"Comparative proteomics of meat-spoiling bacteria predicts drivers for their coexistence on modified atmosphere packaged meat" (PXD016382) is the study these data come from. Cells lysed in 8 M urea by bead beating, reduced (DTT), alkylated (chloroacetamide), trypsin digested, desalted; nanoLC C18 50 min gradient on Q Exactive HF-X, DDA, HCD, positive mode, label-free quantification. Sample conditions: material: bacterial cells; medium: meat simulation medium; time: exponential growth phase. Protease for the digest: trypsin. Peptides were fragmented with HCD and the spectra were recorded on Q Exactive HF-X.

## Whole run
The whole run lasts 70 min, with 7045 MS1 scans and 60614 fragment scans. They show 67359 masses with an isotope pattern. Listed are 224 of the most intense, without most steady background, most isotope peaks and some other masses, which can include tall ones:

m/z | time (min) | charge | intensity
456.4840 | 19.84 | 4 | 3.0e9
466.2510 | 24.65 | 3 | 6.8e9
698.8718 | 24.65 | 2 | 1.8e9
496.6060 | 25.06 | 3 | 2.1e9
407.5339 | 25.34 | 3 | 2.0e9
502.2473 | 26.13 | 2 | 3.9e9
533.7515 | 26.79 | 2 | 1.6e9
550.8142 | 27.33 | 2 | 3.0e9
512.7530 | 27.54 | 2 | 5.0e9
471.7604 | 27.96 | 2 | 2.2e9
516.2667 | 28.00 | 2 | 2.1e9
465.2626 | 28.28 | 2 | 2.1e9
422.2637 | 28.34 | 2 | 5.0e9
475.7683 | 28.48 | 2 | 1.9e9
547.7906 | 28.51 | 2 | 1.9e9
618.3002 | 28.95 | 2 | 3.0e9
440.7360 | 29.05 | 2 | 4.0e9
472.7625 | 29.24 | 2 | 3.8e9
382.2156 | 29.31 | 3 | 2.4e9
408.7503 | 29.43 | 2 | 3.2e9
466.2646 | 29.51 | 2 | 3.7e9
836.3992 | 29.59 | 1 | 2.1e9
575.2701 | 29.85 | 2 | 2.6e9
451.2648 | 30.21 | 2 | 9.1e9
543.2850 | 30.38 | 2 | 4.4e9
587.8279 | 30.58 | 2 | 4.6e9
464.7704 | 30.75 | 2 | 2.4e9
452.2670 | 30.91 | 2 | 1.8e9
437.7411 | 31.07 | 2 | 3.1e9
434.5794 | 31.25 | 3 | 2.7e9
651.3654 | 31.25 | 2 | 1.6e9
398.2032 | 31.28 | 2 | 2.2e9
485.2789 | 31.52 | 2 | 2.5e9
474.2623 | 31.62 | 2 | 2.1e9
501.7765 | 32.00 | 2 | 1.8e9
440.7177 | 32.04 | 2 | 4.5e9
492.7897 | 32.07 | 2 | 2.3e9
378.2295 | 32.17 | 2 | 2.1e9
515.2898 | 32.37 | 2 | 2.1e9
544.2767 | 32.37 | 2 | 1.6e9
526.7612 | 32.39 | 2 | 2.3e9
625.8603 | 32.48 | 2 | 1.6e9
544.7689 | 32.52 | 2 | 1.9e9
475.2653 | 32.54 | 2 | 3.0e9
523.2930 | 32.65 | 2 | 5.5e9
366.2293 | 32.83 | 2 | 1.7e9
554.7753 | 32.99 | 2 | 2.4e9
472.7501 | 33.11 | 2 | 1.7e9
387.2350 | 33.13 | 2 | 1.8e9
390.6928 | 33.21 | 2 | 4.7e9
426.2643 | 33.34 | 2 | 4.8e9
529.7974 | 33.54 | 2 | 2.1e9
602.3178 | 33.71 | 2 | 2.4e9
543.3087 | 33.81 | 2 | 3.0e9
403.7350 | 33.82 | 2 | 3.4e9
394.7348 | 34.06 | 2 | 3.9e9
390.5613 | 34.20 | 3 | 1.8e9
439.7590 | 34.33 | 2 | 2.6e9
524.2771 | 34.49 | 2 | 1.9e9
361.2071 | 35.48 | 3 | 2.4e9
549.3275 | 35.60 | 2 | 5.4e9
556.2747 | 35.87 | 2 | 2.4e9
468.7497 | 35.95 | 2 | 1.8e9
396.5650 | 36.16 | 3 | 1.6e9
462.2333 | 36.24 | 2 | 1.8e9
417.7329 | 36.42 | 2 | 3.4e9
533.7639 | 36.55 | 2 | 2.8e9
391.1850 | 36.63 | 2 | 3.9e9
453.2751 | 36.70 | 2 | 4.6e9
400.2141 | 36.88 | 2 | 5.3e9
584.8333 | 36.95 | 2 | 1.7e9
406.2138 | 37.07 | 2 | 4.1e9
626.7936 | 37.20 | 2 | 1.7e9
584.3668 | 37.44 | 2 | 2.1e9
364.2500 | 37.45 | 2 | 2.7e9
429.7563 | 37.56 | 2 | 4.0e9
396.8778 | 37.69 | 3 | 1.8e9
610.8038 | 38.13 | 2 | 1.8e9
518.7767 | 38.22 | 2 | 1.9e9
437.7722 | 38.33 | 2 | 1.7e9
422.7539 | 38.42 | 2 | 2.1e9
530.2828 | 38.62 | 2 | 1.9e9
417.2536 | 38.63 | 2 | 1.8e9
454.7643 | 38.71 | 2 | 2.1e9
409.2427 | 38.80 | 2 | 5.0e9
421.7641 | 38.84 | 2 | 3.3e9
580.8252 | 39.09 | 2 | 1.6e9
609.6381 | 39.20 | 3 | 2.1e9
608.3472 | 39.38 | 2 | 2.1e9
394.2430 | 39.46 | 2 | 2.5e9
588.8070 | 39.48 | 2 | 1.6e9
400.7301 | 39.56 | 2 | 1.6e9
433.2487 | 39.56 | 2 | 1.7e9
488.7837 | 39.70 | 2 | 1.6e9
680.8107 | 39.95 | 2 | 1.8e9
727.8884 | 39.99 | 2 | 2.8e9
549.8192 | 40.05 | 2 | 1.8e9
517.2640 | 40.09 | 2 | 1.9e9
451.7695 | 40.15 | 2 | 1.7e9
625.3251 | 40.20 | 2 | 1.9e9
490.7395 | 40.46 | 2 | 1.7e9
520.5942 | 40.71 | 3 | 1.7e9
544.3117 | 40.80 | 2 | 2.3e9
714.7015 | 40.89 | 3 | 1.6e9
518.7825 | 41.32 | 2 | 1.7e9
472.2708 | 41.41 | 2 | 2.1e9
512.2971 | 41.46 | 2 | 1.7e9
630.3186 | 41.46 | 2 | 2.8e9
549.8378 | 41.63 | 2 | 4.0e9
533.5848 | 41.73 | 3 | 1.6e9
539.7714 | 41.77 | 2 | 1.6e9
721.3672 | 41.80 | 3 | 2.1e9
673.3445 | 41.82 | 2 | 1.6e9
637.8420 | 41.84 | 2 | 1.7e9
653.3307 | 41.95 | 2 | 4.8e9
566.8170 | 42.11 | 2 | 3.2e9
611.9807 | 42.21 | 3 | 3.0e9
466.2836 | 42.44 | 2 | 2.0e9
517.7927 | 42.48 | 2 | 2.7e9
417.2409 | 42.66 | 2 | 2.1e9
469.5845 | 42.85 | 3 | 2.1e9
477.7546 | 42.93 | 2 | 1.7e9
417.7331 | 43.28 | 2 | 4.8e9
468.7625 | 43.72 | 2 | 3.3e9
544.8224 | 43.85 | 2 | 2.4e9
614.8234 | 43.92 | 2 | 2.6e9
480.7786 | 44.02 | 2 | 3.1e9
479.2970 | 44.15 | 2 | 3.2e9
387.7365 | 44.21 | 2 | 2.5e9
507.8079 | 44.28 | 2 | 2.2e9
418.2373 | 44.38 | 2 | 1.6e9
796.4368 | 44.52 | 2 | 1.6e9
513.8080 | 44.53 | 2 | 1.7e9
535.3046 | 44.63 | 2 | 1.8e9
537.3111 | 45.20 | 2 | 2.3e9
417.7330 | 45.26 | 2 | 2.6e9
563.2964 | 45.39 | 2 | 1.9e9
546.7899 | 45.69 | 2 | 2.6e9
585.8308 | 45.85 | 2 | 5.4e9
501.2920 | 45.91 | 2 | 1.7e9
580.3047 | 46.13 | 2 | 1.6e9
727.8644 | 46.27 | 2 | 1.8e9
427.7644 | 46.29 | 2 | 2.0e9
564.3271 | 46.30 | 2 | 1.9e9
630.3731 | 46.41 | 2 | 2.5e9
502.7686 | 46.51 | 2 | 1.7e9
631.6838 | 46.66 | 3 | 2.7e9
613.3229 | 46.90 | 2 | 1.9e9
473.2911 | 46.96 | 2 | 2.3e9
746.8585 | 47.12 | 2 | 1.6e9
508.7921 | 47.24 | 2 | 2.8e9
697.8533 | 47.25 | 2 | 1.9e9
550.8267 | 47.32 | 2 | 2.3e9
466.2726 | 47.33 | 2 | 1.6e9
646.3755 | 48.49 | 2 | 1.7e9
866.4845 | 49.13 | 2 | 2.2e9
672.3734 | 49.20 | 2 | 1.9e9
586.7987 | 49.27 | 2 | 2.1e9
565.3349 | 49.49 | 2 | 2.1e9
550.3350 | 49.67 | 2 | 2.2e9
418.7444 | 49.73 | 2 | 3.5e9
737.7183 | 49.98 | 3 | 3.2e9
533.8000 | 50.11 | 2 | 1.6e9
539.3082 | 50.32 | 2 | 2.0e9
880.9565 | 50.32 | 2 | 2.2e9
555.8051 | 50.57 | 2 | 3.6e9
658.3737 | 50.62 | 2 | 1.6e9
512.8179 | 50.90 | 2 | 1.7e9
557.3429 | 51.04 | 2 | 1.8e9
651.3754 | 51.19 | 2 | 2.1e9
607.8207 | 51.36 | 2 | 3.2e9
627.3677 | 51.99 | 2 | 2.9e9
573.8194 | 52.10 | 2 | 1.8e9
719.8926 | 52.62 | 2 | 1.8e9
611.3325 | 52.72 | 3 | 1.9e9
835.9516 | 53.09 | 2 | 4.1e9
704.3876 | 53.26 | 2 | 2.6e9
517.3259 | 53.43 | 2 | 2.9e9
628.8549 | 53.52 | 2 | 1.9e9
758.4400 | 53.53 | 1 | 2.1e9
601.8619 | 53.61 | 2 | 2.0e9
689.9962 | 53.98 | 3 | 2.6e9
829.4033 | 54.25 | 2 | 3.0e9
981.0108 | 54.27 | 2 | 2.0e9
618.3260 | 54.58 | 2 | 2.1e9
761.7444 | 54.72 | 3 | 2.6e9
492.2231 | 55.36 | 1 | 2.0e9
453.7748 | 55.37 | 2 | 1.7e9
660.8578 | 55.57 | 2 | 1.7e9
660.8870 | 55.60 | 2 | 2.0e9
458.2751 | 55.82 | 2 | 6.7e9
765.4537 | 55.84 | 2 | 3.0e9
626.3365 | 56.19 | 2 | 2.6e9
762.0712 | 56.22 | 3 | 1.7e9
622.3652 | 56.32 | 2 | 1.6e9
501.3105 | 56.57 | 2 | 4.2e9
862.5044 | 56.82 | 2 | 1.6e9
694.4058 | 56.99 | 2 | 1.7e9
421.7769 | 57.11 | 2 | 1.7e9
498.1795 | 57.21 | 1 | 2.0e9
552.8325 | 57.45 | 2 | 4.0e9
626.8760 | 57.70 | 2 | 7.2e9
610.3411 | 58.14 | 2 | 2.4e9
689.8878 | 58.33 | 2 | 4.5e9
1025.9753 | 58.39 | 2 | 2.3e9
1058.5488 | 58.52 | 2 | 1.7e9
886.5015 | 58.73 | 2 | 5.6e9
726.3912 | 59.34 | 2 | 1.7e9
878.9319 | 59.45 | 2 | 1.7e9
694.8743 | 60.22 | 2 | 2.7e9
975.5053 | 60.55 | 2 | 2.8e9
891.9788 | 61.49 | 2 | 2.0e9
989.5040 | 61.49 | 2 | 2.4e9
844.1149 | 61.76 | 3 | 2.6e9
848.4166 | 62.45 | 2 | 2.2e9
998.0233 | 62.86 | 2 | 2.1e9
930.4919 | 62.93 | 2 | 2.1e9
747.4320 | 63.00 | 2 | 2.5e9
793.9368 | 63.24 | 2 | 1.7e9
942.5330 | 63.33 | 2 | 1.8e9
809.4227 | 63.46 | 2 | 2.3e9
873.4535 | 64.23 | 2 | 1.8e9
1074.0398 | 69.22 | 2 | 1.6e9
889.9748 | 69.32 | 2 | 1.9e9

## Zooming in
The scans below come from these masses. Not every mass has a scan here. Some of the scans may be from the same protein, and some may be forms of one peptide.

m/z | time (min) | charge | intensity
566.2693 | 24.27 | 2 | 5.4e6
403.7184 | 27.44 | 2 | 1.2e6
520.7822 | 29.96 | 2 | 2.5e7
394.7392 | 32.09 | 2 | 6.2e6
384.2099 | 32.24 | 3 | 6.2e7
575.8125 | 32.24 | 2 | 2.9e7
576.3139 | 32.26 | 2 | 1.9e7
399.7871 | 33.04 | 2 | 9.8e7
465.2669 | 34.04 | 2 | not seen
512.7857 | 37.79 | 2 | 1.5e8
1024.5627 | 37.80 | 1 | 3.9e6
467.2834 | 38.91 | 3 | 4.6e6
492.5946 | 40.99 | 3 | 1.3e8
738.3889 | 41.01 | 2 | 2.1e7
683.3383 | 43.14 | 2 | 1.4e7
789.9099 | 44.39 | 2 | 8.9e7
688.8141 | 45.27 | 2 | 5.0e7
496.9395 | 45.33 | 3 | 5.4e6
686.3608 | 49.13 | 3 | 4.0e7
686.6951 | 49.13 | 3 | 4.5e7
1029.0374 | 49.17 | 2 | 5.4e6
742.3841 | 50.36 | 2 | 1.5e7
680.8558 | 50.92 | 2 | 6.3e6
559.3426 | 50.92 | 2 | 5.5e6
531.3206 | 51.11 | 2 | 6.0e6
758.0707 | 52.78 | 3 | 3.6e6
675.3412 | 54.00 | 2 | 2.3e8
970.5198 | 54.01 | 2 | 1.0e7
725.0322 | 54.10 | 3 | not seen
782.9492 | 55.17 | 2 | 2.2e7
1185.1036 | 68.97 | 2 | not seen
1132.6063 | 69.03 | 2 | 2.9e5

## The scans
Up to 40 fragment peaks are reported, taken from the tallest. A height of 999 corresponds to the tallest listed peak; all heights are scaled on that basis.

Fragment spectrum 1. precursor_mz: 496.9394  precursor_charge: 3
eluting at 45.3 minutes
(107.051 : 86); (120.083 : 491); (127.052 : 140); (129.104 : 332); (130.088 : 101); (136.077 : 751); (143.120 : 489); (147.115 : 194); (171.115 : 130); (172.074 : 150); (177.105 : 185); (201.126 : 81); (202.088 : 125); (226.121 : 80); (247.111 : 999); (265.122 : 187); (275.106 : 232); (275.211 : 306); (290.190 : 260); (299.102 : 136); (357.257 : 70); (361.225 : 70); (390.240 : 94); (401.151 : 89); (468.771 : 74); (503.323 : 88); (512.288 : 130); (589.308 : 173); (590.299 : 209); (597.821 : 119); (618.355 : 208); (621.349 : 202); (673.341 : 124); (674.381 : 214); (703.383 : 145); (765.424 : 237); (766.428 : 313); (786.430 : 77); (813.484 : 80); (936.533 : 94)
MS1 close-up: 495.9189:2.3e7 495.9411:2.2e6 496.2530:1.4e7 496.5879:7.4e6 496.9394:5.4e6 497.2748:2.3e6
Fragment matches: b2-NH3 = 226.121; y3 = 361.225; y5 = 590.299; b6 = 673.341; y6 = 703.383; b7 = 786.430
Candidates, best first:
  KNADMLIINDVSR (highly likely, 90%)
Protein: Coenzyme A biosynthesis bifunctional protein CoaBC (coaBC, A0ABM9V152)

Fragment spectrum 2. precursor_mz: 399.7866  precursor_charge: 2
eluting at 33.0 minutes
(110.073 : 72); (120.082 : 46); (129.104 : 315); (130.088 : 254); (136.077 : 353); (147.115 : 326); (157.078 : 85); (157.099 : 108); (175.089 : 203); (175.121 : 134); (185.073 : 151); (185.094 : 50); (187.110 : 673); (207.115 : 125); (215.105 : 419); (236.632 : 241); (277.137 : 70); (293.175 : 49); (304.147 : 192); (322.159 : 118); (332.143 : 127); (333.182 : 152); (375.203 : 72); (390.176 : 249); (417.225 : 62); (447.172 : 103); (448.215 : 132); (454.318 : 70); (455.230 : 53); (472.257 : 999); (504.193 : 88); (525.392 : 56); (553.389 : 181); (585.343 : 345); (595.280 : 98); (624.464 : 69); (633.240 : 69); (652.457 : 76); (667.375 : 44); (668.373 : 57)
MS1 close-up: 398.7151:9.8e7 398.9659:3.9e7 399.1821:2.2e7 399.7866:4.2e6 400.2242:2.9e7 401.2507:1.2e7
Fragment matches: y1-H2O = 129.104; y1-NH3 = 130.088; y1 = 147.115; b4 = 454.318; b5 = 553.389; b6 = 652.457
Candidates, best first:
  RLIAVVK (about even, 40%)
Protein: a variant or close relative of Alanine racemase (C122C_0538, A0ABM9V1F0), if the peptide is right

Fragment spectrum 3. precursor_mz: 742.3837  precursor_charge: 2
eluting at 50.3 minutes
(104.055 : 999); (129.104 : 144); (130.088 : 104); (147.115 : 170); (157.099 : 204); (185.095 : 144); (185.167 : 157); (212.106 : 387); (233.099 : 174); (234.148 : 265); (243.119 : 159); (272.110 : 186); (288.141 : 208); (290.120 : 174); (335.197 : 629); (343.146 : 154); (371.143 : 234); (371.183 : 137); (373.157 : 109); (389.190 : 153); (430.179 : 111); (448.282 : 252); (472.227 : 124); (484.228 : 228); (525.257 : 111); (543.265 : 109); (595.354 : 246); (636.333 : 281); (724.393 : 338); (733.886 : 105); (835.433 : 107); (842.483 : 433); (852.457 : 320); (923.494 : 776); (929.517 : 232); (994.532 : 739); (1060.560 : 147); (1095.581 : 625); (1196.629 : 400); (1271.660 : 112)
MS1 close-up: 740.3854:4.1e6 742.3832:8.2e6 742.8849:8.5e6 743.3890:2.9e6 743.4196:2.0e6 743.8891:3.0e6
Fragment matches: immonium M = 104.055; a2 = 129.104; y1-NH3 = 130.088; y1 = 147.115; b2 = 157.099; MT internal = 233.099; y2 = 234.148; GMT-H2O internal = 272.110; b3 = 288.141; GMT internal = 290.120; y3 = 335.197; b4-H2O = 371.183; b4 = 389.190; y4 = 448.282; b5-H2O = 472.227; b6-H2O = 543.265; y5 = 595.354; y6 = 724.393; y7-NH3 = 835.433; y7 = 852.457; y8 = 923.494; y9 = 994.532; y10 = 1095.581; y11 = 1196.629
Candidates, best first:
  VGMTTAAQEFITSK (almost certain, 99%)
Protein: Coenzyme A biosynthesis bifunctional protein CoaBC (coaBC, A0ABM9V152)

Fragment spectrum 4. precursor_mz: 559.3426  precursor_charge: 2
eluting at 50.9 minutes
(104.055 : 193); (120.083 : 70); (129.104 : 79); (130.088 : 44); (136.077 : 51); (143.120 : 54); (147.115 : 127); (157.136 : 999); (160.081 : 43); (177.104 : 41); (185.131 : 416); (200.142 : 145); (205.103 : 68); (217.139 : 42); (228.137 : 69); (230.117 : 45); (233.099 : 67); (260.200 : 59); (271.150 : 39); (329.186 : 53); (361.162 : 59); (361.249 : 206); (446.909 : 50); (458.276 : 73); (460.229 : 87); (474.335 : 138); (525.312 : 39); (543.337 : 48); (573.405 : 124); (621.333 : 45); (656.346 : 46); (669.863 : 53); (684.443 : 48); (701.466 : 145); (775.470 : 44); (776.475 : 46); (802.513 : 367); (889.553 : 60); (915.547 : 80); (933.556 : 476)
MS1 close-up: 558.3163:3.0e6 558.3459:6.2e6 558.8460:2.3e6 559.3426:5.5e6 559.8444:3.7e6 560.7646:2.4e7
Fragment matches: immonium M = 104.055; y1-H2O = 129.104; y1-NH3 = 130.088; y1 = 147.115; a2 = 157.136; b2 = 185.131; QV-CO internal = 200.142; MT-CO internal = 205.103; QV internal = 228.137; TQ internal = 230.117; MT internal = 233.099; y2 = 260.200; TQV internal = 329.186; y3 = 361.249; y8-H2O++ = 458.276; MTQV internal = 460.229; y4 = 474.335; y5 = 573.405; y6-NH3 = 684.443; y6 = 701.466; y7 = 802.513; y8-H2O = 915.547; y8 = 933.556
Candidates, best first:
  AIMTQVITLK (almost certain, 99%)
Protein: Coenzyme A biosynthesis bifunctional protein CoaBC (coaBC, A0ABM9V152)

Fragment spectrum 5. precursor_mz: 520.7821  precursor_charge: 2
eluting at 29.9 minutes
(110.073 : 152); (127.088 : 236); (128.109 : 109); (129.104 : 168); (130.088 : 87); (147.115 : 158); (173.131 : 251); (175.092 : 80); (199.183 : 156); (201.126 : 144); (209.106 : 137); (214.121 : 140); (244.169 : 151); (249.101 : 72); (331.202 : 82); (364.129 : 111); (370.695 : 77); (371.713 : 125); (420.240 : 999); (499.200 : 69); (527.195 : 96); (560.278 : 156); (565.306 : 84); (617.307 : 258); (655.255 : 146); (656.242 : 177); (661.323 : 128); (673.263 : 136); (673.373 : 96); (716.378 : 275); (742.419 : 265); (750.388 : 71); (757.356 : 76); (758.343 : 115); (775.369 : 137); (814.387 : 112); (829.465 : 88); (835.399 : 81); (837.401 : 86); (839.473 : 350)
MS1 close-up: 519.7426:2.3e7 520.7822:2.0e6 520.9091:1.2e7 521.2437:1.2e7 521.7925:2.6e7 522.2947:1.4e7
Fragment matches: y1-H2O = 129.104; y1-NH3 = 130.088; y1 = 147.115; a2 = 199.183; y2-NH3 = 201.126; y7 = 814.387
Candidates, best first:
  IIM[Oxidation]QYTGAK (highly likely, 90%)
Protein: Alanine racemase (C122C_0538, A0ABM9V1F0)

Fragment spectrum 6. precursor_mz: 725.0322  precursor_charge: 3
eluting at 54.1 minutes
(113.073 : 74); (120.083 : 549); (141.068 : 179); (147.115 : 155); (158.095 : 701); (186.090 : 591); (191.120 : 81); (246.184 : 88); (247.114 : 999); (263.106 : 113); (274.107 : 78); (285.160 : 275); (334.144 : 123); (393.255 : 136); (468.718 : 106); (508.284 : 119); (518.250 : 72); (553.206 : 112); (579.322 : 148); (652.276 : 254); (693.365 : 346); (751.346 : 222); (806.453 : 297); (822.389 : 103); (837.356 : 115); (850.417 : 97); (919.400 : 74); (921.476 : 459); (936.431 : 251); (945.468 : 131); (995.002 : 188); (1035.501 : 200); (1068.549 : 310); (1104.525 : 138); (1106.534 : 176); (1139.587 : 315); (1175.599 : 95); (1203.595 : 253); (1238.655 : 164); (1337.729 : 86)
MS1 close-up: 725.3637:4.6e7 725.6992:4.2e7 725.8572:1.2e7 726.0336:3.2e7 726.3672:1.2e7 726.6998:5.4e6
Fragment matches: no ion series assigned
Candidates, best first: unassigned

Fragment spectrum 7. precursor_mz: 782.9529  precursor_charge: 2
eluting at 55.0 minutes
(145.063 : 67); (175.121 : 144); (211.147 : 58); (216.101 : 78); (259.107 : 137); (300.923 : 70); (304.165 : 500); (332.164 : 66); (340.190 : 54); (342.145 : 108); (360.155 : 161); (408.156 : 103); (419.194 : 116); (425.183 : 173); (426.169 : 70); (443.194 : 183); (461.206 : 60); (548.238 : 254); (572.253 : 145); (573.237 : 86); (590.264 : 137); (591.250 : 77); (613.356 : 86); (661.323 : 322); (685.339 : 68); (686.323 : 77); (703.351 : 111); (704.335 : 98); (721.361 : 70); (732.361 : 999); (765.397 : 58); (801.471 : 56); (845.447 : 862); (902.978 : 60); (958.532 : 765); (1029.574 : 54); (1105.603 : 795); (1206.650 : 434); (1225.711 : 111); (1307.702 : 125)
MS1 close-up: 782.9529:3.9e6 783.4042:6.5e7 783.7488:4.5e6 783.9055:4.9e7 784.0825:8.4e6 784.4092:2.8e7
Fragment matches: y1 = 175.121; b2 = 211.147; b3 = 340.190; y11++ = 613.356; y7 = 801.471; y9 = 1029.574; y11 = 1225.711
Candidates, best first:
  LPEPVDILQQSAVR (highly likely, 90%)
Protein: Coenzyme A biosynthesis bifunctional protein CoaBC (coaBC, A0ABM9V152)
Probably mixed in: SGNTTFLIAIEDER/2 at m/z 783.41, with b2 = 145.063; b3 = 259.107; y2 = 304.165; b4 = 360.155; y3 = 419.194; b5 = 461.206; y4 = 548.238; y5 = 661.323; b7 = 721.361; y6 = 732.361; y7 = 845.447; y8 = 958.532; y9 = 1105.603; y10 = 1206.650; y11 = 1307.702

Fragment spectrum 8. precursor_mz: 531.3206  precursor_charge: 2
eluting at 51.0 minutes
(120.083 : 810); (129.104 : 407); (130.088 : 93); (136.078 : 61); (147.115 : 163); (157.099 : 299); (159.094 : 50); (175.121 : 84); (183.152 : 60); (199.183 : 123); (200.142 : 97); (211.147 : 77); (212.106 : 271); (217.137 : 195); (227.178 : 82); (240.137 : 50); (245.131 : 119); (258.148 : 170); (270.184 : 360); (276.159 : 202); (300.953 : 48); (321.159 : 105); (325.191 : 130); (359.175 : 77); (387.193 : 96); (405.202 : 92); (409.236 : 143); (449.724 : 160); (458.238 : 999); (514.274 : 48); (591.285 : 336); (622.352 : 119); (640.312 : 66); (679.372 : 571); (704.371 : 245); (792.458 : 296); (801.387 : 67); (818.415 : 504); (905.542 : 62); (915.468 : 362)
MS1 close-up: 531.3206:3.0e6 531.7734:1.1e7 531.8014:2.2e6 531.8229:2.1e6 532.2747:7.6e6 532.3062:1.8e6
Fragment matches: no ion series assigned
Candidates, best first: no peptide assigned

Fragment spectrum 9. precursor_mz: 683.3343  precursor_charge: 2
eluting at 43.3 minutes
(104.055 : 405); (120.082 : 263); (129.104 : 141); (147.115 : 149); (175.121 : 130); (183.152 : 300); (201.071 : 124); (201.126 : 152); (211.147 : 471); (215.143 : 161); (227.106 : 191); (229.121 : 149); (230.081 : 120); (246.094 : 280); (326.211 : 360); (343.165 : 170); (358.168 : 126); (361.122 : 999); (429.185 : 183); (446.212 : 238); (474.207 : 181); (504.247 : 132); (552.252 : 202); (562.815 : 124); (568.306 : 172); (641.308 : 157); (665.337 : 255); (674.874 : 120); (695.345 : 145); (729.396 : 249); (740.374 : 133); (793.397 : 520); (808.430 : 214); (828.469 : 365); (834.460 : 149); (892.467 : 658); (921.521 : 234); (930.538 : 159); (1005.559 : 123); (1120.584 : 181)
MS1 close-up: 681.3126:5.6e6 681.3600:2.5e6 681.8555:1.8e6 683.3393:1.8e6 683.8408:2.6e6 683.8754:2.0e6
Fragment matches: immonium M = 104.055; y1 = 175.121; DI-CO internal = 201.126; DI internal = 229.121; ND internal = 230.081; b2 = 246.094; NDI internal = 343.165; b3 = 361.122; a4 = 446.212; b4 = 474.207; y4 = 552.252; y5 = 665.337; y6-CH4SO = 729.396; y6 = 793.397; y7-CH4SO = 828.469; y7 = 892.467; y8 = 1005.559; y9 = 1120.584
Candidates, best first:
  MNDIVQIM[Oxidation]ETR (almost certain, 99%)
Protein: Small ribosomal subunit protein uS17 (rpsQ, A0A9Q3XSY2)

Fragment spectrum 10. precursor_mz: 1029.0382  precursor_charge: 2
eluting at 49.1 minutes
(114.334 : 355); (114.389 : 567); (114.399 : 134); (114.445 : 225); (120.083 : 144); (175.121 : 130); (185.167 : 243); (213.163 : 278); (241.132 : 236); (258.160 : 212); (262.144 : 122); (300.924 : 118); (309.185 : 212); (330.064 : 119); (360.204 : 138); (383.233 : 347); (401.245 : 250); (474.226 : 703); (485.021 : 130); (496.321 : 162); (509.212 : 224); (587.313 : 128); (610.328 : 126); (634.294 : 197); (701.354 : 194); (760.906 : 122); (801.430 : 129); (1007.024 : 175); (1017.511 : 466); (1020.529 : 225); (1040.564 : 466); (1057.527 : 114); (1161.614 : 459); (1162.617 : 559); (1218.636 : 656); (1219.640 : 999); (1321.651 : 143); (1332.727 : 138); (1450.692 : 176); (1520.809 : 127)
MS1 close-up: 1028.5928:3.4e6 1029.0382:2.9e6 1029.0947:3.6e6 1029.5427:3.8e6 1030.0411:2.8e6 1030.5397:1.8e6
Fragment matches: y1 = 175.121; b2-NH3 = 241.132; b2 = 258.160; y3 = 360.204; y7 = 801.430; y9 = 1017.511; precursor-NH3++ = 1020.529; b9 = 1040.564
Candidates, best first:
  TRPSWIAIDSEAIQENAR (highly likely, 90%)
Protein: Alanine racemase (C122C_0538, A0ABM9V1F0)
Probably mixed in: VFM[Oxidation]DVETYEQVNLPDDK/2 at m/z 1029.48, with y2 = 262.144; y4 = 474.226; b4 = 509.212; y5 = 587.313; y6 = 701.354; y9 = 1057.527; y11 = 1321.651; y12 = 1450.692

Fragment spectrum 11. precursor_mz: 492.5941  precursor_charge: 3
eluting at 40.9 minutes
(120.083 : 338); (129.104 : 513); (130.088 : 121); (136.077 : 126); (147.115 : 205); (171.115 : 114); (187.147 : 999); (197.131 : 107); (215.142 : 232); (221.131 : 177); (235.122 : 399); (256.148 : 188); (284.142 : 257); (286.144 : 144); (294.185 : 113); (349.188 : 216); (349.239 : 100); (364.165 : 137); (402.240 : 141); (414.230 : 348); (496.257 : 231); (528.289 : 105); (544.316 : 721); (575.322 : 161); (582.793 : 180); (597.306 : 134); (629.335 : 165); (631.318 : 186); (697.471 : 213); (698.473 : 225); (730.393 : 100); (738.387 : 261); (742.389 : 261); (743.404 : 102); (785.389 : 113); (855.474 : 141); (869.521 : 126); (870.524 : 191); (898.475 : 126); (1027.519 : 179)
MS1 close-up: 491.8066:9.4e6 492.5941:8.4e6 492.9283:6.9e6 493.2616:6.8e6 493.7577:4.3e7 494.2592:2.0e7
Fragment matches: immonium F = 120.083; a2 = 187.147; b2-H2O = 197.131; b2 = 215.142; b3-H2O = 294.185; y3 = 349.188; PHE internal = 364.165; y4 = 496.257; y10++ = 582.793; y5 = 597.306; y11++ = 631.318; precursor++ = 738.387; y7 = 785.389; y8 = 898.475; y9 = 1027.519
Candidates, best first:
  TIPHEISTTFSSR (almost certain, 99%)
Protein: Alanine racemase (C122C_0538, A0ABM9V1F0)

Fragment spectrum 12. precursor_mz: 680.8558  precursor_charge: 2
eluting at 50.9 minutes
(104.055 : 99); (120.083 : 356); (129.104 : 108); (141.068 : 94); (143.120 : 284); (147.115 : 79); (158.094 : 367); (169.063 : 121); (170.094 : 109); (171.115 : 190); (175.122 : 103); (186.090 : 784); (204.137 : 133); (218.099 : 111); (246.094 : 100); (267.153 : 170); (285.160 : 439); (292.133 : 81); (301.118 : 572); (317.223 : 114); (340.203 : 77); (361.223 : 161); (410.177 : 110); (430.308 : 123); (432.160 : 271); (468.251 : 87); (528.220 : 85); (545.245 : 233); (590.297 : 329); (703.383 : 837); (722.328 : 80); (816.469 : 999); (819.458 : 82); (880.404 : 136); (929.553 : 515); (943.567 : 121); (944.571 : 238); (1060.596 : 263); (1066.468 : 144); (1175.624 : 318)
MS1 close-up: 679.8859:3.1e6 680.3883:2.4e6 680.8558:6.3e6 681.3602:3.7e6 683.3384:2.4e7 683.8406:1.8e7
Relative to scan 1, the neutral mass is about 128.10 Da lighter. The peaks in common include that scan's y3, y5 and y6. Shifted by that mass: scan 1's b6 to 545.245 (b5 here).
Fragment matches: immonium M = 104.055; a2 = 158.094; b2-NH3 = 169.063; y1 = 175.122; b2 = 186.090; b3 = 301.118; y3 = 361.223; b4 = 432.160; b5-NH3 = 528.220; b5 = 545.245; y5 = 590.297; y6 = 703.383; y7 = 816.469; y8 = 929.553; y9 = 1060.596; y10 = 1175.624
Candidates, best first:
  NADMLIINDVSR (almost certain, 99%)
Protein: Coenzyme A biosynthesis bifunctional protein CoaBC (coaBC, A0ABM9V152)

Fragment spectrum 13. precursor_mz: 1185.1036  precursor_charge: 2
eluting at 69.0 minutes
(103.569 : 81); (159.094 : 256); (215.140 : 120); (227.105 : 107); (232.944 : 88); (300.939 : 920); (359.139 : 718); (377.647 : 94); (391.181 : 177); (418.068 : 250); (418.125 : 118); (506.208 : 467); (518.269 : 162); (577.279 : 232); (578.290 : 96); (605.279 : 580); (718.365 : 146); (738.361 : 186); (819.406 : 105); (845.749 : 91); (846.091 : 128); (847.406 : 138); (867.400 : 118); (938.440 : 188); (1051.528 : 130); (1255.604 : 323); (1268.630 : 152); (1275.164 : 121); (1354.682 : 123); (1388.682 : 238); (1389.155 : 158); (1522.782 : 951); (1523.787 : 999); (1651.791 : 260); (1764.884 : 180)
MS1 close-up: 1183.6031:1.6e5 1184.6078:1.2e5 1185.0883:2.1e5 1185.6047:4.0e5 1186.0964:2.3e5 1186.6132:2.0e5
Fragment matches: immonium W = 159.094; EP internal = 227.105; b3 = 359.139; GWF internal = 391.181; b4 = 506.208; y5 = 518.269; a5 = 577.279; b5 = 605.279; b6 = 718.365; y7 = 738.361; a7 = 819.406; b7 = 847.406; y8 = 867.400; y9 = 938.440; y10 = 1051.528; y12 = 1255.604; y13 = 1354.682; y15 = 1522.782; y15 13C = 1523.787; y16 = 1651.791; y17 = 1764.884
Candidates, best first:
  DGWFVIEPAVGFLAEGYSAQGR (almost certain, 99%)
Protein: Coenzyme A biosynthesis bifunctional protein CoaBC (coaBC, A0ABM9V152)

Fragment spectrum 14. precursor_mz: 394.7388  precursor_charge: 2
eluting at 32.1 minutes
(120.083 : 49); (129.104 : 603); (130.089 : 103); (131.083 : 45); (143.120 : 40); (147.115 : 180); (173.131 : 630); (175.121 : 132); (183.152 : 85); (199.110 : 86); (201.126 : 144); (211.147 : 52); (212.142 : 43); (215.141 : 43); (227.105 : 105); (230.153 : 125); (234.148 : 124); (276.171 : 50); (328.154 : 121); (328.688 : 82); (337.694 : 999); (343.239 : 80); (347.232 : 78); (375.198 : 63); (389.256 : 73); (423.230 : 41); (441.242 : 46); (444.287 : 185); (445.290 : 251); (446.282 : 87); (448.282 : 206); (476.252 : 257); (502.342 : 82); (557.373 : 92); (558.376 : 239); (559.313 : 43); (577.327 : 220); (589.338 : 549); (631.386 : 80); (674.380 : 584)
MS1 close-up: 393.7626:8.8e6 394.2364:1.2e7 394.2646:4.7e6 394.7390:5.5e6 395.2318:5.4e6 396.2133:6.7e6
Fragment matches: y1-H2O = 129.104; y1-NH3 = 130.089; y1 = 147.115; LS-CO internal = 173.131; a2 = 183.152; PE-CO internal = 199.110; LS internal = 201.126; b2 = 211.147; TL internal = 215.141; PE internal = 227.105; y2 = 234.148; PET internal = 328.154; y6-H2O++ = 328.688; y6++ = 337.694; y3 = 347.232; b4-H2O = 423.230; b4 = 441.242; y4 = 448.282; y5-H2O = 559.313; y5 = 577.327; y6 = 674.380
Candidates, best first:
  LPETLSK via the M+1 peak (almost certain, 99%)
Protein: Coenzyme A biosynthesis bifunctional protein CoaBC (coaBC, A0ABM9V152)

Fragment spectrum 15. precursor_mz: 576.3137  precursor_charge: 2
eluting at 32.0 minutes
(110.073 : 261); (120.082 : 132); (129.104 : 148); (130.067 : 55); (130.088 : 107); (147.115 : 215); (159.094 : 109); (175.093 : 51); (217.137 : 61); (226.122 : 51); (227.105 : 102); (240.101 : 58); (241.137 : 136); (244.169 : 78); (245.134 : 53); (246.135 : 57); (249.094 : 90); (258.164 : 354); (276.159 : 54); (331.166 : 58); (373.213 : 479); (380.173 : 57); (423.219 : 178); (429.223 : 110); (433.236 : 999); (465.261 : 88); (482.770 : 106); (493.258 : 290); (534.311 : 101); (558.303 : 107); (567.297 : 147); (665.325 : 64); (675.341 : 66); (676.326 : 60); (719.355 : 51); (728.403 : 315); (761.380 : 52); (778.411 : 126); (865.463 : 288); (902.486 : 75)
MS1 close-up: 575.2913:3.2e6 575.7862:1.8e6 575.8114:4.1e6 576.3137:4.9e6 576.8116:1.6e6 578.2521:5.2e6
Fragment matches: immonium H = 110.073; y1-H2O = 129.104; y1-NH3 = 130.088; y1 = 147.115; immonium W = 159.094; PE internal = 227.105; a2 = 258.164; y2 = 276.159; y3 = 373.213; HGAN internal = 380.173; b3 = 423.219; y8++ = 433.236; y9++ = 482.770; precursor-NH3++ = 567.297; b6 = 665.325; y7 = 728.403; b7-NH3 = 761.380; b7 = 778.411; y8 = 865.463
Candidates, best first:
  WVHGANIPEK via the M+1 peak (almost certain, 99%)
Protein: Alanine racemase (C122C_0538, A0ABM9V1F0)

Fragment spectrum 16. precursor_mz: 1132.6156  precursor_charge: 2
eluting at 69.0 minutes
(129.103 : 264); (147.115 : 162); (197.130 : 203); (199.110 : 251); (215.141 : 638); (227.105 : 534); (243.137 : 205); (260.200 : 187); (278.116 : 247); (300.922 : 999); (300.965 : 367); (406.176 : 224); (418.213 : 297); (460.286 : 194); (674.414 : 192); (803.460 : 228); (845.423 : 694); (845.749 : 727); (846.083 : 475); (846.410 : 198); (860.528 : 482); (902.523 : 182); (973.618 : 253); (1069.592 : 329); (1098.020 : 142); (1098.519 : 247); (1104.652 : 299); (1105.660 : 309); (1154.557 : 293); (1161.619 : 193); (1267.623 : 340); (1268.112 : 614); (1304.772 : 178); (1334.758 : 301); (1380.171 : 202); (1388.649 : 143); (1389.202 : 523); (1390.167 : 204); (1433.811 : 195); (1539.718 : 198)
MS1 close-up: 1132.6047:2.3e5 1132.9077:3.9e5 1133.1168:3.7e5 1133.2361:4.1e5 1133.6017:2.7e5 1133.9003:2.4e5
Fragment matches: no ion series assigned
Candidates, best first: unknown

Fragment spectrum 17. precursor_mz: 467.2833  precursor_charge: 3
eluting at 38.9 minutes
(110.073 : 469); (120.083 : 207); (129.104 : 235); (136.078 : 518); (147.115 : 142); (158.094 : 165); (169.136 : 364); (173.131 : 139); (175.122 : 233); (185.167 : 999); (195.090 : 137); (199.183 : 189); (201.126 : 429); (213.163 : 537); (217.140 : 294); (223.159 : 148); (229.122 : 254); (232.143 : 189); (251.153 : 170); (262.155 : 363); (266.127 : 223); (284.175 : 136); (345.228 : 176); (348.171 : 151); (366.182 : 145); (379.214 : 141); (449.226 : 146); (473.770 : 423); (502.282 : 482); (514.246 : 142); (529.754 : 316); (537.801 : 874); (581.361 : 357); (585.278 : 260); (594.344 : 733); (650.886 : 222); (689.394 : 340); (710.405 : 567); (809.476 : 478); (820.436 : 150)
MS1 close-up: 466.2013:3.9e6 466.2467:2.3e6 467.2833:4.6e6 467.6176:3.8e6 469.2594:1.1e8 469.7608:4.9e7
Fragment matches: immonium H = 110.073; y1-NH3 = 158.094; y1 = 175.122; a2 = 185.167; GH internal = 195.090; VE-CO internal = 201.126; b2 = 213.163; VE internal = 229.122; y2 = 232.143; AGH internal = 266.127; y3 = 345.228; HVE-H2O internal = 348.171; HVE internal = 366.182; IAGH internal = 379.214; y8++ = 473.770; y9++ = 502.282; y10++ = 537.801; y5 = 581.361; y11++ = 594.344; y12++ = 650.886; y6 = 710.405; y7 = 809.476
Candidates, best first:
  VLIAGHVEHVIGR (almost certain, 99%)
Protein: Alanine racemase (C122C_0538, A0ABM9V1F0)

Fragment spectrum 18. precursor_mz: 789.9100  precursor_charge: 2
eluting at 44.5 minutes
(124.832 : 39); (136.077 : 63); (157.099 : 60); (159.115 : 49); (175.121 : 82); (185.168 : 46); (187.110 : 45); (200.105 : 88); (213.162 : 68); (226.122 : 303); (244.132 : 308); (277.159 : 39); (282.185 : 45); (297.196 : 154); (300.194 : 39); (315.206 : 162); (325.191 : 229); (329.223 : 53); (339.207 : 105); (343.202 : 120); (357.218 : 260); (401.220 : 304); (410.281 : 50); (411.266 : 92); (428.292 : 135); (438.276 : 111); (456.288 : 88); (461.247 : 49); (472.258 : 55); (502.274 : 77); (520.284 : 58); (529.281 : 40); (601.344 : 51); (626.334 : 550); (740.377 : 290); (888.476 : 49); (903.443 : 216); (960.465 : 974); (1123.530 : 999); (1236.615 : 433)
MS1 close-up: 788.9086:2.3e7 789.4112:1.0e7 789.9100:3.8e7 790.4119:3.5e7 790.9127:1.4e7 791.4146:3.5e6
Fragment matches: immonium Y = 136.077; b2 = 157.099; SV-CO internal = 159.115; y1 = 175.121; VL-CO internal = 185.168; SV internal = 187.110; VL internal = 213.162; b3-H2O = 226.122; b3 = 244.132; LY internal = 277.159; SVL-H2O internal = 282.185; SVL internal = 300.194; a4 = 315.206; b4-H2O = 325.191; b4 = 343.202; GSVL internal = 357.218; y3 = 401.220; a5 = 428.292; b5-H2O = 438.276; b5 = 456.288; y4 = 472.258; y5 = 529.281; b6-H2O = 601.344; y6 = 626.334; y7 = 740.377; y8 = 903.443; y9 = 960.465; y10 = 1123.530; y11 = 1236.615
Candidates, best first:
  VGSVLYGYNPGAPER (almost certain, 99%)
Protein: Alanine racemase (C122C_0538, A0ABM9V1F0)

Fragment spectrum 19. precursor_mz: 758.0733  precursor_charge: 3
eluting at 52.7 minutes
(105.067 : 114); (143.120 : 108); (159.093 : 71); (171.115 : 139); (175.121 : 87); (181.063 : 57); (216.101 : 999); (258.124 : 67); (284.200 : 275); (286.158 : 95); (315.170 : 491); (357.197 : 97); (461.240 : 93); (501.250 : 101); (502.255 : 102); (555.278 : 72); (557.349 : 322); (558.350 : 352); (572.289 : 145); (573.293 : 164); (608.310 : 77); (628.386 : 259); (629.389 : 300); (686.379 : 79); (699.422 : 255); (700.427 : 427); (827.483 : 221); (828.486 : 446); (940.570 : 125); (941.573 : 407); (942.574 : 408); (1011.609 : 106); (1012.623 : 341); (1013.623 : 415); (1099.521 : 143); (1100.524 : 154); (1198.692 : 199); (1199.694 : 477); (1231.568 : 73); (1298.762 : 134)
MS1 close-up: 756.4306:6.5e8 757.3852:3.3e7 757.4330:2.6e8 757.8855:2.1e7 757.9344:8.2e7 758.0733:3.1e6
Fragment matches: no ion series assigned
Candidates, best first: no reliable match

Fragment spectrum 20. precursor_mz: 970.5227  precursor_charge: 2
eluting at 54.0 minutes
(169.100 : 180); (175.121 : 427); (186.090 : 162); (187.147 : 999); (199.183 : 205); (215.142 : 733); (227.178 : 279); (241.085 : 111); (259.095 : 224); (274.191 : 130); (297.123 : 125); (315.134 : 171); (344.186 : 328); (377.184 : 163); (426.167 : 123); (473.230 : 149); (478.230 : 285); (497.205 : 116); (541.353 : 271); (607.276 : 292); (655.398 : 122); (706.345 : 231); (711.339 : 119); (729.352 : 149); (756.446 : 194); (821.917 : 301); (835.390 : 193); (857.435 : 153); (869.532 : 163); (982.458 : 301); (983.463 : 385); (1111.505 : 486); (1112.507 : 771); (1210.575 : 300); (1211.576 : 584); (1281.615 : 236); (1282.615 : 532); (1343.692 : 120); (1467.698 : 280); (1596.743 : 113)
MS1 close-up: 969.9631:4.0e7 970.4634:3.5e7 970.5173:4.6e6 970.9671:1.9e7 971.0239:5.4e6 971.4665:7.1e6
Fragment matches: y1 = 175.121; a2 = 199.183; b2 = 227.178; y2 = 274.191; y5 = 541.353; y6 = 655.398; y13-NH3++ = 729.352; y7 = 756.446; y15++ = 821.917; y16++ = 857.435; y8 = 869.532; y12 = 1343.692
Candidates, best first:
  IIAPAMNDNMLTNPAVVR (almost certain, 99%)
Protein: Coenzyme A biosynthesis bifunctional protein CoaBC (coaBC, A0ABM9V152)
Probably mixed in: TLEEGQAVEFEVETSDR/2 at m/z 969.96, with b2 = 215.142; b3 = 344.186; y3 = 377.184; b4 = 473.230; y4 = 478.230; y5 = 607.276; y6 = 706.345; y7 = 835.390; y8 = 982.458; y9 = 1111.505; y10 = 1210.575; y11 = 1281.615

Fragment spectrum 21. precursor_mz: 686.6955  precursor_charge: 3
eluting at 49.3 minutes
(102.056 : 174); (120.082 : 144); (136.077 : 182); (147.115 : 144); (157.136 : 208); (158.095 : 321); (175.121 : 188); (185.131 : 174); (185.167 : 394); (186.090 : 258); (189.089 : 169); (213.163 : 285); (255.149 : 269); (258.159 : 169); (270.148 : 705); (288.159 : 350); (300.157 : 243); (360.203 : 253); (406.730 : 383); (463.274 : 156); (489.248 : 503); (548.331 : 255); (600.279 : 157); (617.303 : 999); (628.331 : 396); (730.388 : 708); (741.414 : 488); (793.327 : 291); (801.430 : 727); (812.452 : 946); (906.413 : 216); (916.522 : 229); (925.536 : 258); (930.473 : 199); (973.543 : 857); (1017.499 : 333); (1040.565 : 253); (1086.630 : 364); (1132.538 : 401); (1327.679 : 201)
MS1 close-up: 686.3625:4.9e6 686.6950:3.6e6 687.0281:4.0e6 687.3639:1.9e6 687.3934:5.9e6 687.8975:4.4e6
Fragment matches: immonium E = 102.056; IA-CO internal = 157.136; y1-NH3 = 158.095; y1 = 175.121; IA internal = 185.131; NA internal = 186.090; b2 = 258.159; AID internal = 300.157; y3 = 360.203; b7++ = 406.730; b8++ = 463.274; y4 = 489.248; y5-NH3 = 600.279; y5 = 617.303; b5 = 628.331; y6 = 730.388; b6 = 741.414; y7 = 801.430; b7 = 812.452; b8 = 925.536; y8 = 930.473; y9 = 1017.499; b9 = 1040.565; y10 = 1132.538; b12 = 1327.679
Candidates, best first:
  TRPSWIAIDSEAIQENAR via the M+1 peak (almost certain, 99%)
Protein: Alanine racemase (C122C_0538, A0ABM9V1F0)

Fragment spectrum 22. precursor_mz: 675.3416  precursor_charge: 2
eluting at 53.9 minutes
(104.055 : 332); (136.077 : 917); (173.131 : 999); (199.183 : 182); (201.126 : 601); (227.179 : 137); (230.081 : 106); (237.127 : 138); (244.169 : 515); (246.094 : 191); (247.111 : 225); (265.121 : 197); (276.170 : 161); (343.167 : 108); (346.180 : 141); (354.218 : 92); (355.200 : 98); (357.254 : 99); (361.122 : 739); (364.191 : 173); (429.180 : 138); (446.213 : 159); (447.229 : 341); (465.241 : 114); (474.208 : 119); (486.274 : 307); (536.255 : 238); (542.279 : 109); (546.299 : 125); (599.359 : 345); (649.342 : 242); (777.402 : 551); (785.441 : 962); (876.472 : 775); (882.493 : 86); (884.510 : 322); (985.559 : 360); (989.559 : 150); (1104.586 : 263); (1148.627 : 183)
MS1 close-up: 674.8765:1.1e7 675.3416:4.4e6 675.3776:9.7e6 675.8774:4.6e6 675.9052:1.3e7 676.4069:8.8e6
Relative to scan 9, this peptide measures about 15.99 Da lighter. Recurring here: that scan's b2, b3 and b4. Shifted by that mass: that scan's y4 to 536.255, y5 to 649.342, y6 to 777.402, y7 to 876.472, y8 to 989.559.
Fragment matches: immonium M = 104.055; b2 = 246.094; y2 = 276.170; NDI internal = 343.167; b3 = 361.122; a4 = 446.213; b4 = 474.208; y8-H2O++ = 486.274; y4 = 536.255; y5 = 649.342; y6 = 777.402; y7 = 876.472; y8 = 989.559; y9 = 1104.586
Candidates, best first:
  MNDIVQIMETR (almost certain, 99%)
Protein: Small ribosomal subunit protein uS17 (rpsQ, A0A9Q3XSY2)

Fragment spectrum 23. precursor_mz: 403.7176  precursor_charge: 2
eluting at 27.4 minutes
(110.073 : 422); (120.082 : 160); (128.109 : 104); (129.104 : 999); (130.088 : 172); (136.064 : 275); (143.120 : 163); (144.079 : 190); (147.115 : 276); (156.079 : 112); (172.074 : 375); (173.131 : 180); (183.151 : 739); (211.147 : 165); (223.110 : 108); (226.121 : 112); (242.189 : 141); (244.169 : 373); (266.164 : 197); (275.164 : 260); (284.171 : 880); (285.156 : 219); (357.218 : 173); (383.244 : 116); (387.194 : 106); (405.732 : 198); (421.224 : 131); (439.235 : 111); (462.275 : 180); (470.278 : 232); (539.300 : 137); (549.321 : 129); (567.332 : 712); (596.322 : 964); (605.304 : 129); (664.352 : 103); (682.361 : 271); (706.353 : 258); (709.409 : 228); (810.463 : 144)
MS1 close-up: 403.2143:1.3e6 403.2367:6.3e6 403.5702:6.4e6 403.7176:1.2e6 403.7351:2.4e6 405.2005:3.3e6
Fragment matches: y1-H2O = 129.104; y1-NH3 = 130.088; y1 = 147.115; a2 = 173.131; y2 = 244.169; y5 = 605.304; y6 = 706.353
Candidates, best first:
  VTETMPK via the M+1 peak (more likely than not, 70%)
Protein: Zinc ABC transporter, periplasmic-binding protein ZnuA (C122C_1600, A0ABM9V7D5), if the peptide is right

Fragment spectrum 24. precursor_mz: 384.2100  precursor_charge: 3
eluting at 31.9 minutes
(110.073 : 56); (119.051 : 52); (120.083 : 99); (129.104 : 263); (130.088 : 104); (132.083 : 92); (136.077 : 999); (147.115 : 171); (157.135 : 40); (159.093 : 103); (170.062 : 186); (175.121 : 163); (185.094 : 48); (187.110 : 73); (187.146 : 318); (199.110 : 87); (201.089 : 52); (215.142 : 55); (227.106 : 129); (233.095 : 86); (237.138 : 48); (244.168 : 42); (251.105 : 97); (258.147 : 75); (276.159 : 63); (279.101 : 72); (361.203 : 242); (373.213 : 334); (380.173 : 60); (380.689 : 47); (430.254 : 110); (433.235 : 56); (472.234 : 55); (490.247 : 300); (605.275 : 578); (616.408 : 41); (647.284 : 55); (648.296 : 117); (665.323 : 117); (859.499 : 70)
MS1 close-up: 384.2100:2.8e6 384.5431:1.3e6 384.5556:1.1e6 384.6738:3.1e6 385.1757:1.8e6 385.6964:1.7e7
Fragment matches: immonium H = 110.073; y1-H2O = 129.104; y1-NH3 = 130.088; y1 = 147.115; immonium W = 159.093; y3++ = 187.110; y2-H2O = 258.147; y2 = 276.159; y3 = 373.213; HGAN internal = 380.173; y8++ = 433.235; b6-NH3 = 648.296; b6 = 665.323
Candidates, best first:
  WVHGANIPEK (almost certain, 99%)
Protein: Alanine racemase (C122C_0538, A0ABM9V1F0)

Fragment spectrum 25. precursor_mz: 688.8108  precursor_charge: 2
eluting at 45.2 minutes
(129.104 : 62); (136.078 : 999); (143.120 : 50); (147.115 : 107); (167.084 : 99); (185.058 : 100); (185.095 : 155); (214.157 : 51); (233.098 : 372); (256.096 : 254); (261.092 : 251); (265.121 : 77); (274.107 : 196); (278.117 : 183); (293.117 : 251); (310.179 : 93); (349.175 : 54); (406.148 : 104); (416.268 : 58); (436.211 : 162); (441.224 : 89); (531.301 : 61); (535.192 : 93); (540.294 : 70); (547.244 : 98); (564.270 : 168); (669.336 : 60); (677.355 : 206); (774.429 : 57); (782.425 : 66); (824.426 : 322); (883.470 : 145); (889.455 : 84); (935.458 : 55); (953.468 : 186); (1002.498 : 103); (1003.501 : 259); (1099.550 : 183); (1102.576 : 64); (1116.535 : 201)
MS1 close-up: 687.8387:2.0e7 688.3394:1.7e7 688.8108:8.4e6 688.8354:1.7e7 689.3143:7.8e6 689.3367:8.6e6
Fragment matches: y1-H2O = 129.104; immonium Y = 136.078; y1 = 147.115; a2 = 233.098; b2 = 261.092; YE-CO internal = 265.121; YE internal = 293.117; y3 = 349.175; b3-H2O = 406.148; y4 = 436.211; b4-H2O = 535.192; y5-NH3 = 547.244; y5 = 564.270; y6 = 677.355; y7 = 824.426; y8-H2O = 935.458; y8 = 953.468; y9 = 1116.535
Candidates, best first:
  EMYEFIQSSDK (highly likely, 90%)
Protein: Alanine racemase (C122C_0538, A0ABM9V1F0)
Probably mixed in: YNSETLEVMYK/2 at m/z 688.83, with b2 = 278.117; y2 = 310.179; y3 = 441.224; y4 = 540.294; y5 = 669.336; y6 = 782.425; y7 = 883.470; y9 = 1099.550

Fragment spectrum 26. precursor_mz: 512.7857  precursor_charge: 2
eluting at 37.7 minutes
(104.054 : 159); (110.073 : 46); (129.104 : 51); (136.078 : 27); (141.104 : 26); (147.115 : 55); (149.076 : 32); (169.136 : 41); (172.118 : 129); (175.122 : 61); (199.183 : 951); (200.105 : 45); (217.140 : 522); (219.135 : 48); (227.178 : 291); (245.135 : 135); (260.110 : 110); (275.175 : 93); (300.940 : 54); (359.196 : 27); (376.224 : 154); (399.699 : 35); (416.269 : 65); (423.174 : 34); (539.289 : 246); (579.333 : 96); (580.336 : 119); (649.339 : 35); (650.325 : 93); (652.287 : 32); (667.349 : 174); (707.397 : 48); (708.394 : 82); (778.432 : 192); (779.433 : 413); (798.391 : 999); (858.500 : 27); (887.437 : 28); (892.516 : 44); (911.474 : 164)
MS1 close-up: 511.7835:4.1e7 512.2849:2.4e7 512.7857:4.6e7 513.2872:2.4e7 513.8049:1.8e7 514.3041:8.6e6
Fragment matches: immonium M = 104.054; y1-H2O = 129.104; immonium Y = 136.078; y1 = 147.115; a2 = 199.183; IM-CO internal = 217.140; b2 = 227.178; IM internal = 245.135; MQ internal = 260.110; y3 = 275.175; y4-NH3 = 359.196; y4 = 376.224; y7++ = 399.699; MQY internal = 423.174; y5 = 539.289; y6-NH3 = 650.325; y6 = 667.349; y7 = 798.391; y8 = 911.474
Candidates, best first:
  IIMQYTGAK (almost certain, 99%)
Protein: Alanine racemase (C122C_0538, A0ABM9V1F0)

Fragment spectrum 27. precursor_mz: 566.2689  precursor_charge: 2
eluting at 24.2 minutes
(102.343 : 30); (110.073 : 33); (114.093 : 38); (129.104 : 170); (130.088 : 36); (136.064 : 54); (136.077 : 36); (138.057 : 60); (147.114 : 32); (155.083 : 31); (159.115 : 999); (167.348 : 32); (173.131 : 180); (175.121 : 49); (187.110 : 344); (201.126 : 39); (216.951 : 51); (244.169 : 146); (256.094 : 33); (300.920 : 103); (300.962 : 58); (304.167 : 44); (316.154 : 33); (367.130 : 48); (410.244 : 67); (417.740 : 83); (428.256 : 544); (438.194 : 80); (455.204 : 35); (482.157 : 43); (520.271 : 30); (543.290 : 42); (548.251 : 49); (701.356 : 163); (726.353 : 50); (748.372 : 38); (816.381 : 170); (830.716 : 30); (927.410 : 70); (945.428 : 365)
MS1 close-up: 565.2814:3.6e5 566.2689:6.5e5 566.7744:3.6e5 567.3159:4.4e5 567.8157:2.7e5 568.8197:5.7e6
Fragment matches: y1-H2O = 129.104; y1-NH3 = 130.088; y1 = 147.114; a2 = 159.115; b2 = 187.110; y2 = 244.169; b3 = 316.154; y4-H2O = 410.244; y4 = 428.256; y7 = 701.356; y8 = 816.381; y9-H2O = 927.410; y9 = 945.428
Candidates, best first:
  SVEDGTDPSPK (almost certain, 99%)
Protein: Zinc ABC transporter, periplasmic-binding protein ZnuA (C122C_1600, A0ABM9V7D5)

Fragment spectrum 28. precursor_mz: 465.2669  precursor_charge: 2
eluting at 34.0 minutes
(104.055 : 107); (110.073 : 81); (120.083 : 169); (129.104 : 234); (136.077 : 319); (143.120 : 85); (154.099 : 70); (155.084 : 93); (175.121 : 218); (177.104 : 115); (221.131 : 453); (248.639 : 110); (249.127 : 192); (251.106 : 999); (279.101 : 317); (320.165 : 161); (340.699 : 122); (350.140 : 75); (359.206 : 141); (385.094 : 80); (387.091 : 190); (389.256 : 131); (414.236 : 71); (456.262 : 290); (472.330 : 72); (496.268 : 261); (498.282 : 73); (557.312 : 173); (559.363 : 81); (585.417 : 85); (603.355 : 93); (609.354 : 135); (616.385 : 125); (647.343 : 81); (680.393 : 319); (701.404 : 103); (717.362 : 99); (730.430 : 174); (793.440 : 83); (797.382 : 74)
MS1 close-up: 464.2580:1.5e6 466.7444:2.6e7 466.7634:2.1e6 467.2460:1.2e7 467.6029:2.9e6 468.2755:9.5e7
Fragment matches: y1 = 175.121; y3 = 389.256; precursor-H2O++ = 456.262; y5 = 559.363; y6 = 616.385; y7 = 730.430
Candidates, best first:
  QANGGLTLR (highly likely, 90%)
Protein: Coenzyme A biosynthesis bifunctional protein CoaBC (coaBC, A0ABM9V152)

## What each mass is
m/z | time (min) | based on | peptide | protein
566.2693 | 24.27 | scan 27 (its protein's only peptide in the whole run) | SVEDGTDPSPK | Zinc ABC transporter, periplasmic-binding protein ZnuA (A0ABM9V7D5) (rests on one peptide)
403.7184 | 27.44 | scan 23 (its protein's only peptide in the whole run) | VTETMPK via the M+1 peak (uncertain) | Zinc ABC transporter, periplasmic-binding protein ZnuA (A0ABM9V7D5), if the peptide is right (rests on one peptide)
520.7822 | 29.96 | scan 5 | IIM[Oxidation]QYTGAK | Alanine racemase (A0ABM9V1F0)
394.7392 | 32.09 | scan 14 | LPETLSK via the M+1 peak | coaBC
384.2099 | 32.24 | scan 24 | WVHGANIPEK | Alanine racemase (A0ABM9V1F0)
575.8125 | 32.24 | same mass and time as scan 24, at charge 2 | WVHGANIPEK | Alanine racemase (A0ABM9V1F0)
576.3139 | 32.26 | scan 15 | WVHGANIPEK via the M+1 peak | Alanine racemase (A0ABM9V1F0)
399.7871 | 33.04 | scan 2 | RLIAVVK (only a guess) | a variant or close relative of Alanine racemase (A0ABM9V1F0), if the peptide is right
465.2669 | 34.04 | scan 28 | QANGGLTLR | coaBC
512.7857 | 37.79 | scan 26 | IIMQYTGAK | Alanine racemase (A0ABM9V1F0)
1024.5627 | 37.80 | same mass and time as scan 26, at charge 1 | IIMQYTGAK | Alanine racemase (A0ABM9V1F0)
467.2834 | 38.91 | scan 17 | VLIAGHVEHVIGR | Alanine racemase (A0ABM9V1F0)
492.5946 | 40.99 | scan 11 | TIPHEISTTFSSR | Alanine racemase (A0ABM9V1F0)
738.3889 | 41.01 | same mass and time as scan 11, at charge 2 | TIPHEISTTFSSR | Alanine racemase (A0ABM9V1F0)
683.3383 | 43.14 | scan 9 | MNDIVQIM[Oxidation]ETR | rpsQ
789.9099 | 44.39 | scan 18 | VGSVLYGYNPGAPER | Alanine racemase (A0ABM9V1F0)
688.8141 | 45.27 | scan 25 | EMYEFIQSSDK | Alanine racemase (A0ABM9V1F0)
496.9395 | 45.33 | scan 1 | KNADMLIINDVSR | coaBC
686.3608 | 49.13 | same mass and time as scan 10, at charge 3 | TRPSWIAIDSEAIQENAR | Alanine racemase (A0ABM9V1F0)
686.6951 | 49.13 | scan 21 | TRPSWIAIDSEAIQENAR via the M+1 peak | Alanine racemase (A0ABM9V1F0)
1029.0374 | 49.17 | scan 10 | TRPSWIAIDSEAIQENAR | Alanine racemase (A0ABM9V1F0)
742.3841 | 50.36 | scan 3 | VGMTTAAQEFITSK | coaBC
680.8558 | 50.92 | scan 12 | NADMLIINDVSR | coaBC
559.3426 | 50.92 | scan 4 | AIMTQVITLK | coaBC
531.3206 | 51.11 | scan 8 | no label | -
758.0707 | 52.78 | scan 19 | no label | -
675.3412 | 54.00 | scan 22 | MNDIVQIMETR | rpsQ
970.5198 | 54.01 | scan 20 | IIAPAMNDNMLTNPAVVR | coaBC
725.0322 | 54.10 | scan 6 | no label | -
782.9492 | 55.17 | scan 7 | LPEPVDILQQSAVR | coaBC
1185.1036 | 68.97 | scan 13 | DGWFVIEPAVGFLAEGYSAQGR | coaBC
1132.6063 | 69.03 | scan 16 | no label | -

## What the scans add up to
- Scans 1, 3, 4, 7, 12, 13, 14, 20 and 28: 9 peptides of Coenzyme A biosynthesis bifunctional protein CoaBC (coaBC, A0ABM9V152). These scans cover residues 36-49, 117-134, 142-177, 291-299, 341-353, 373-379 and 388-397 of its 397 residues.
- Scans 5, 10, 11, 15, 17, 18, 21, 24, 25 and 26: 7 peptides of Alanine racemase (C122C_0538, A0ABM9V1F0). These scans cover residues 11-37, 154-164, 195-204, 228-242, 304-316 and 358-370 of its 376 residues. Scan 2 may belong here too.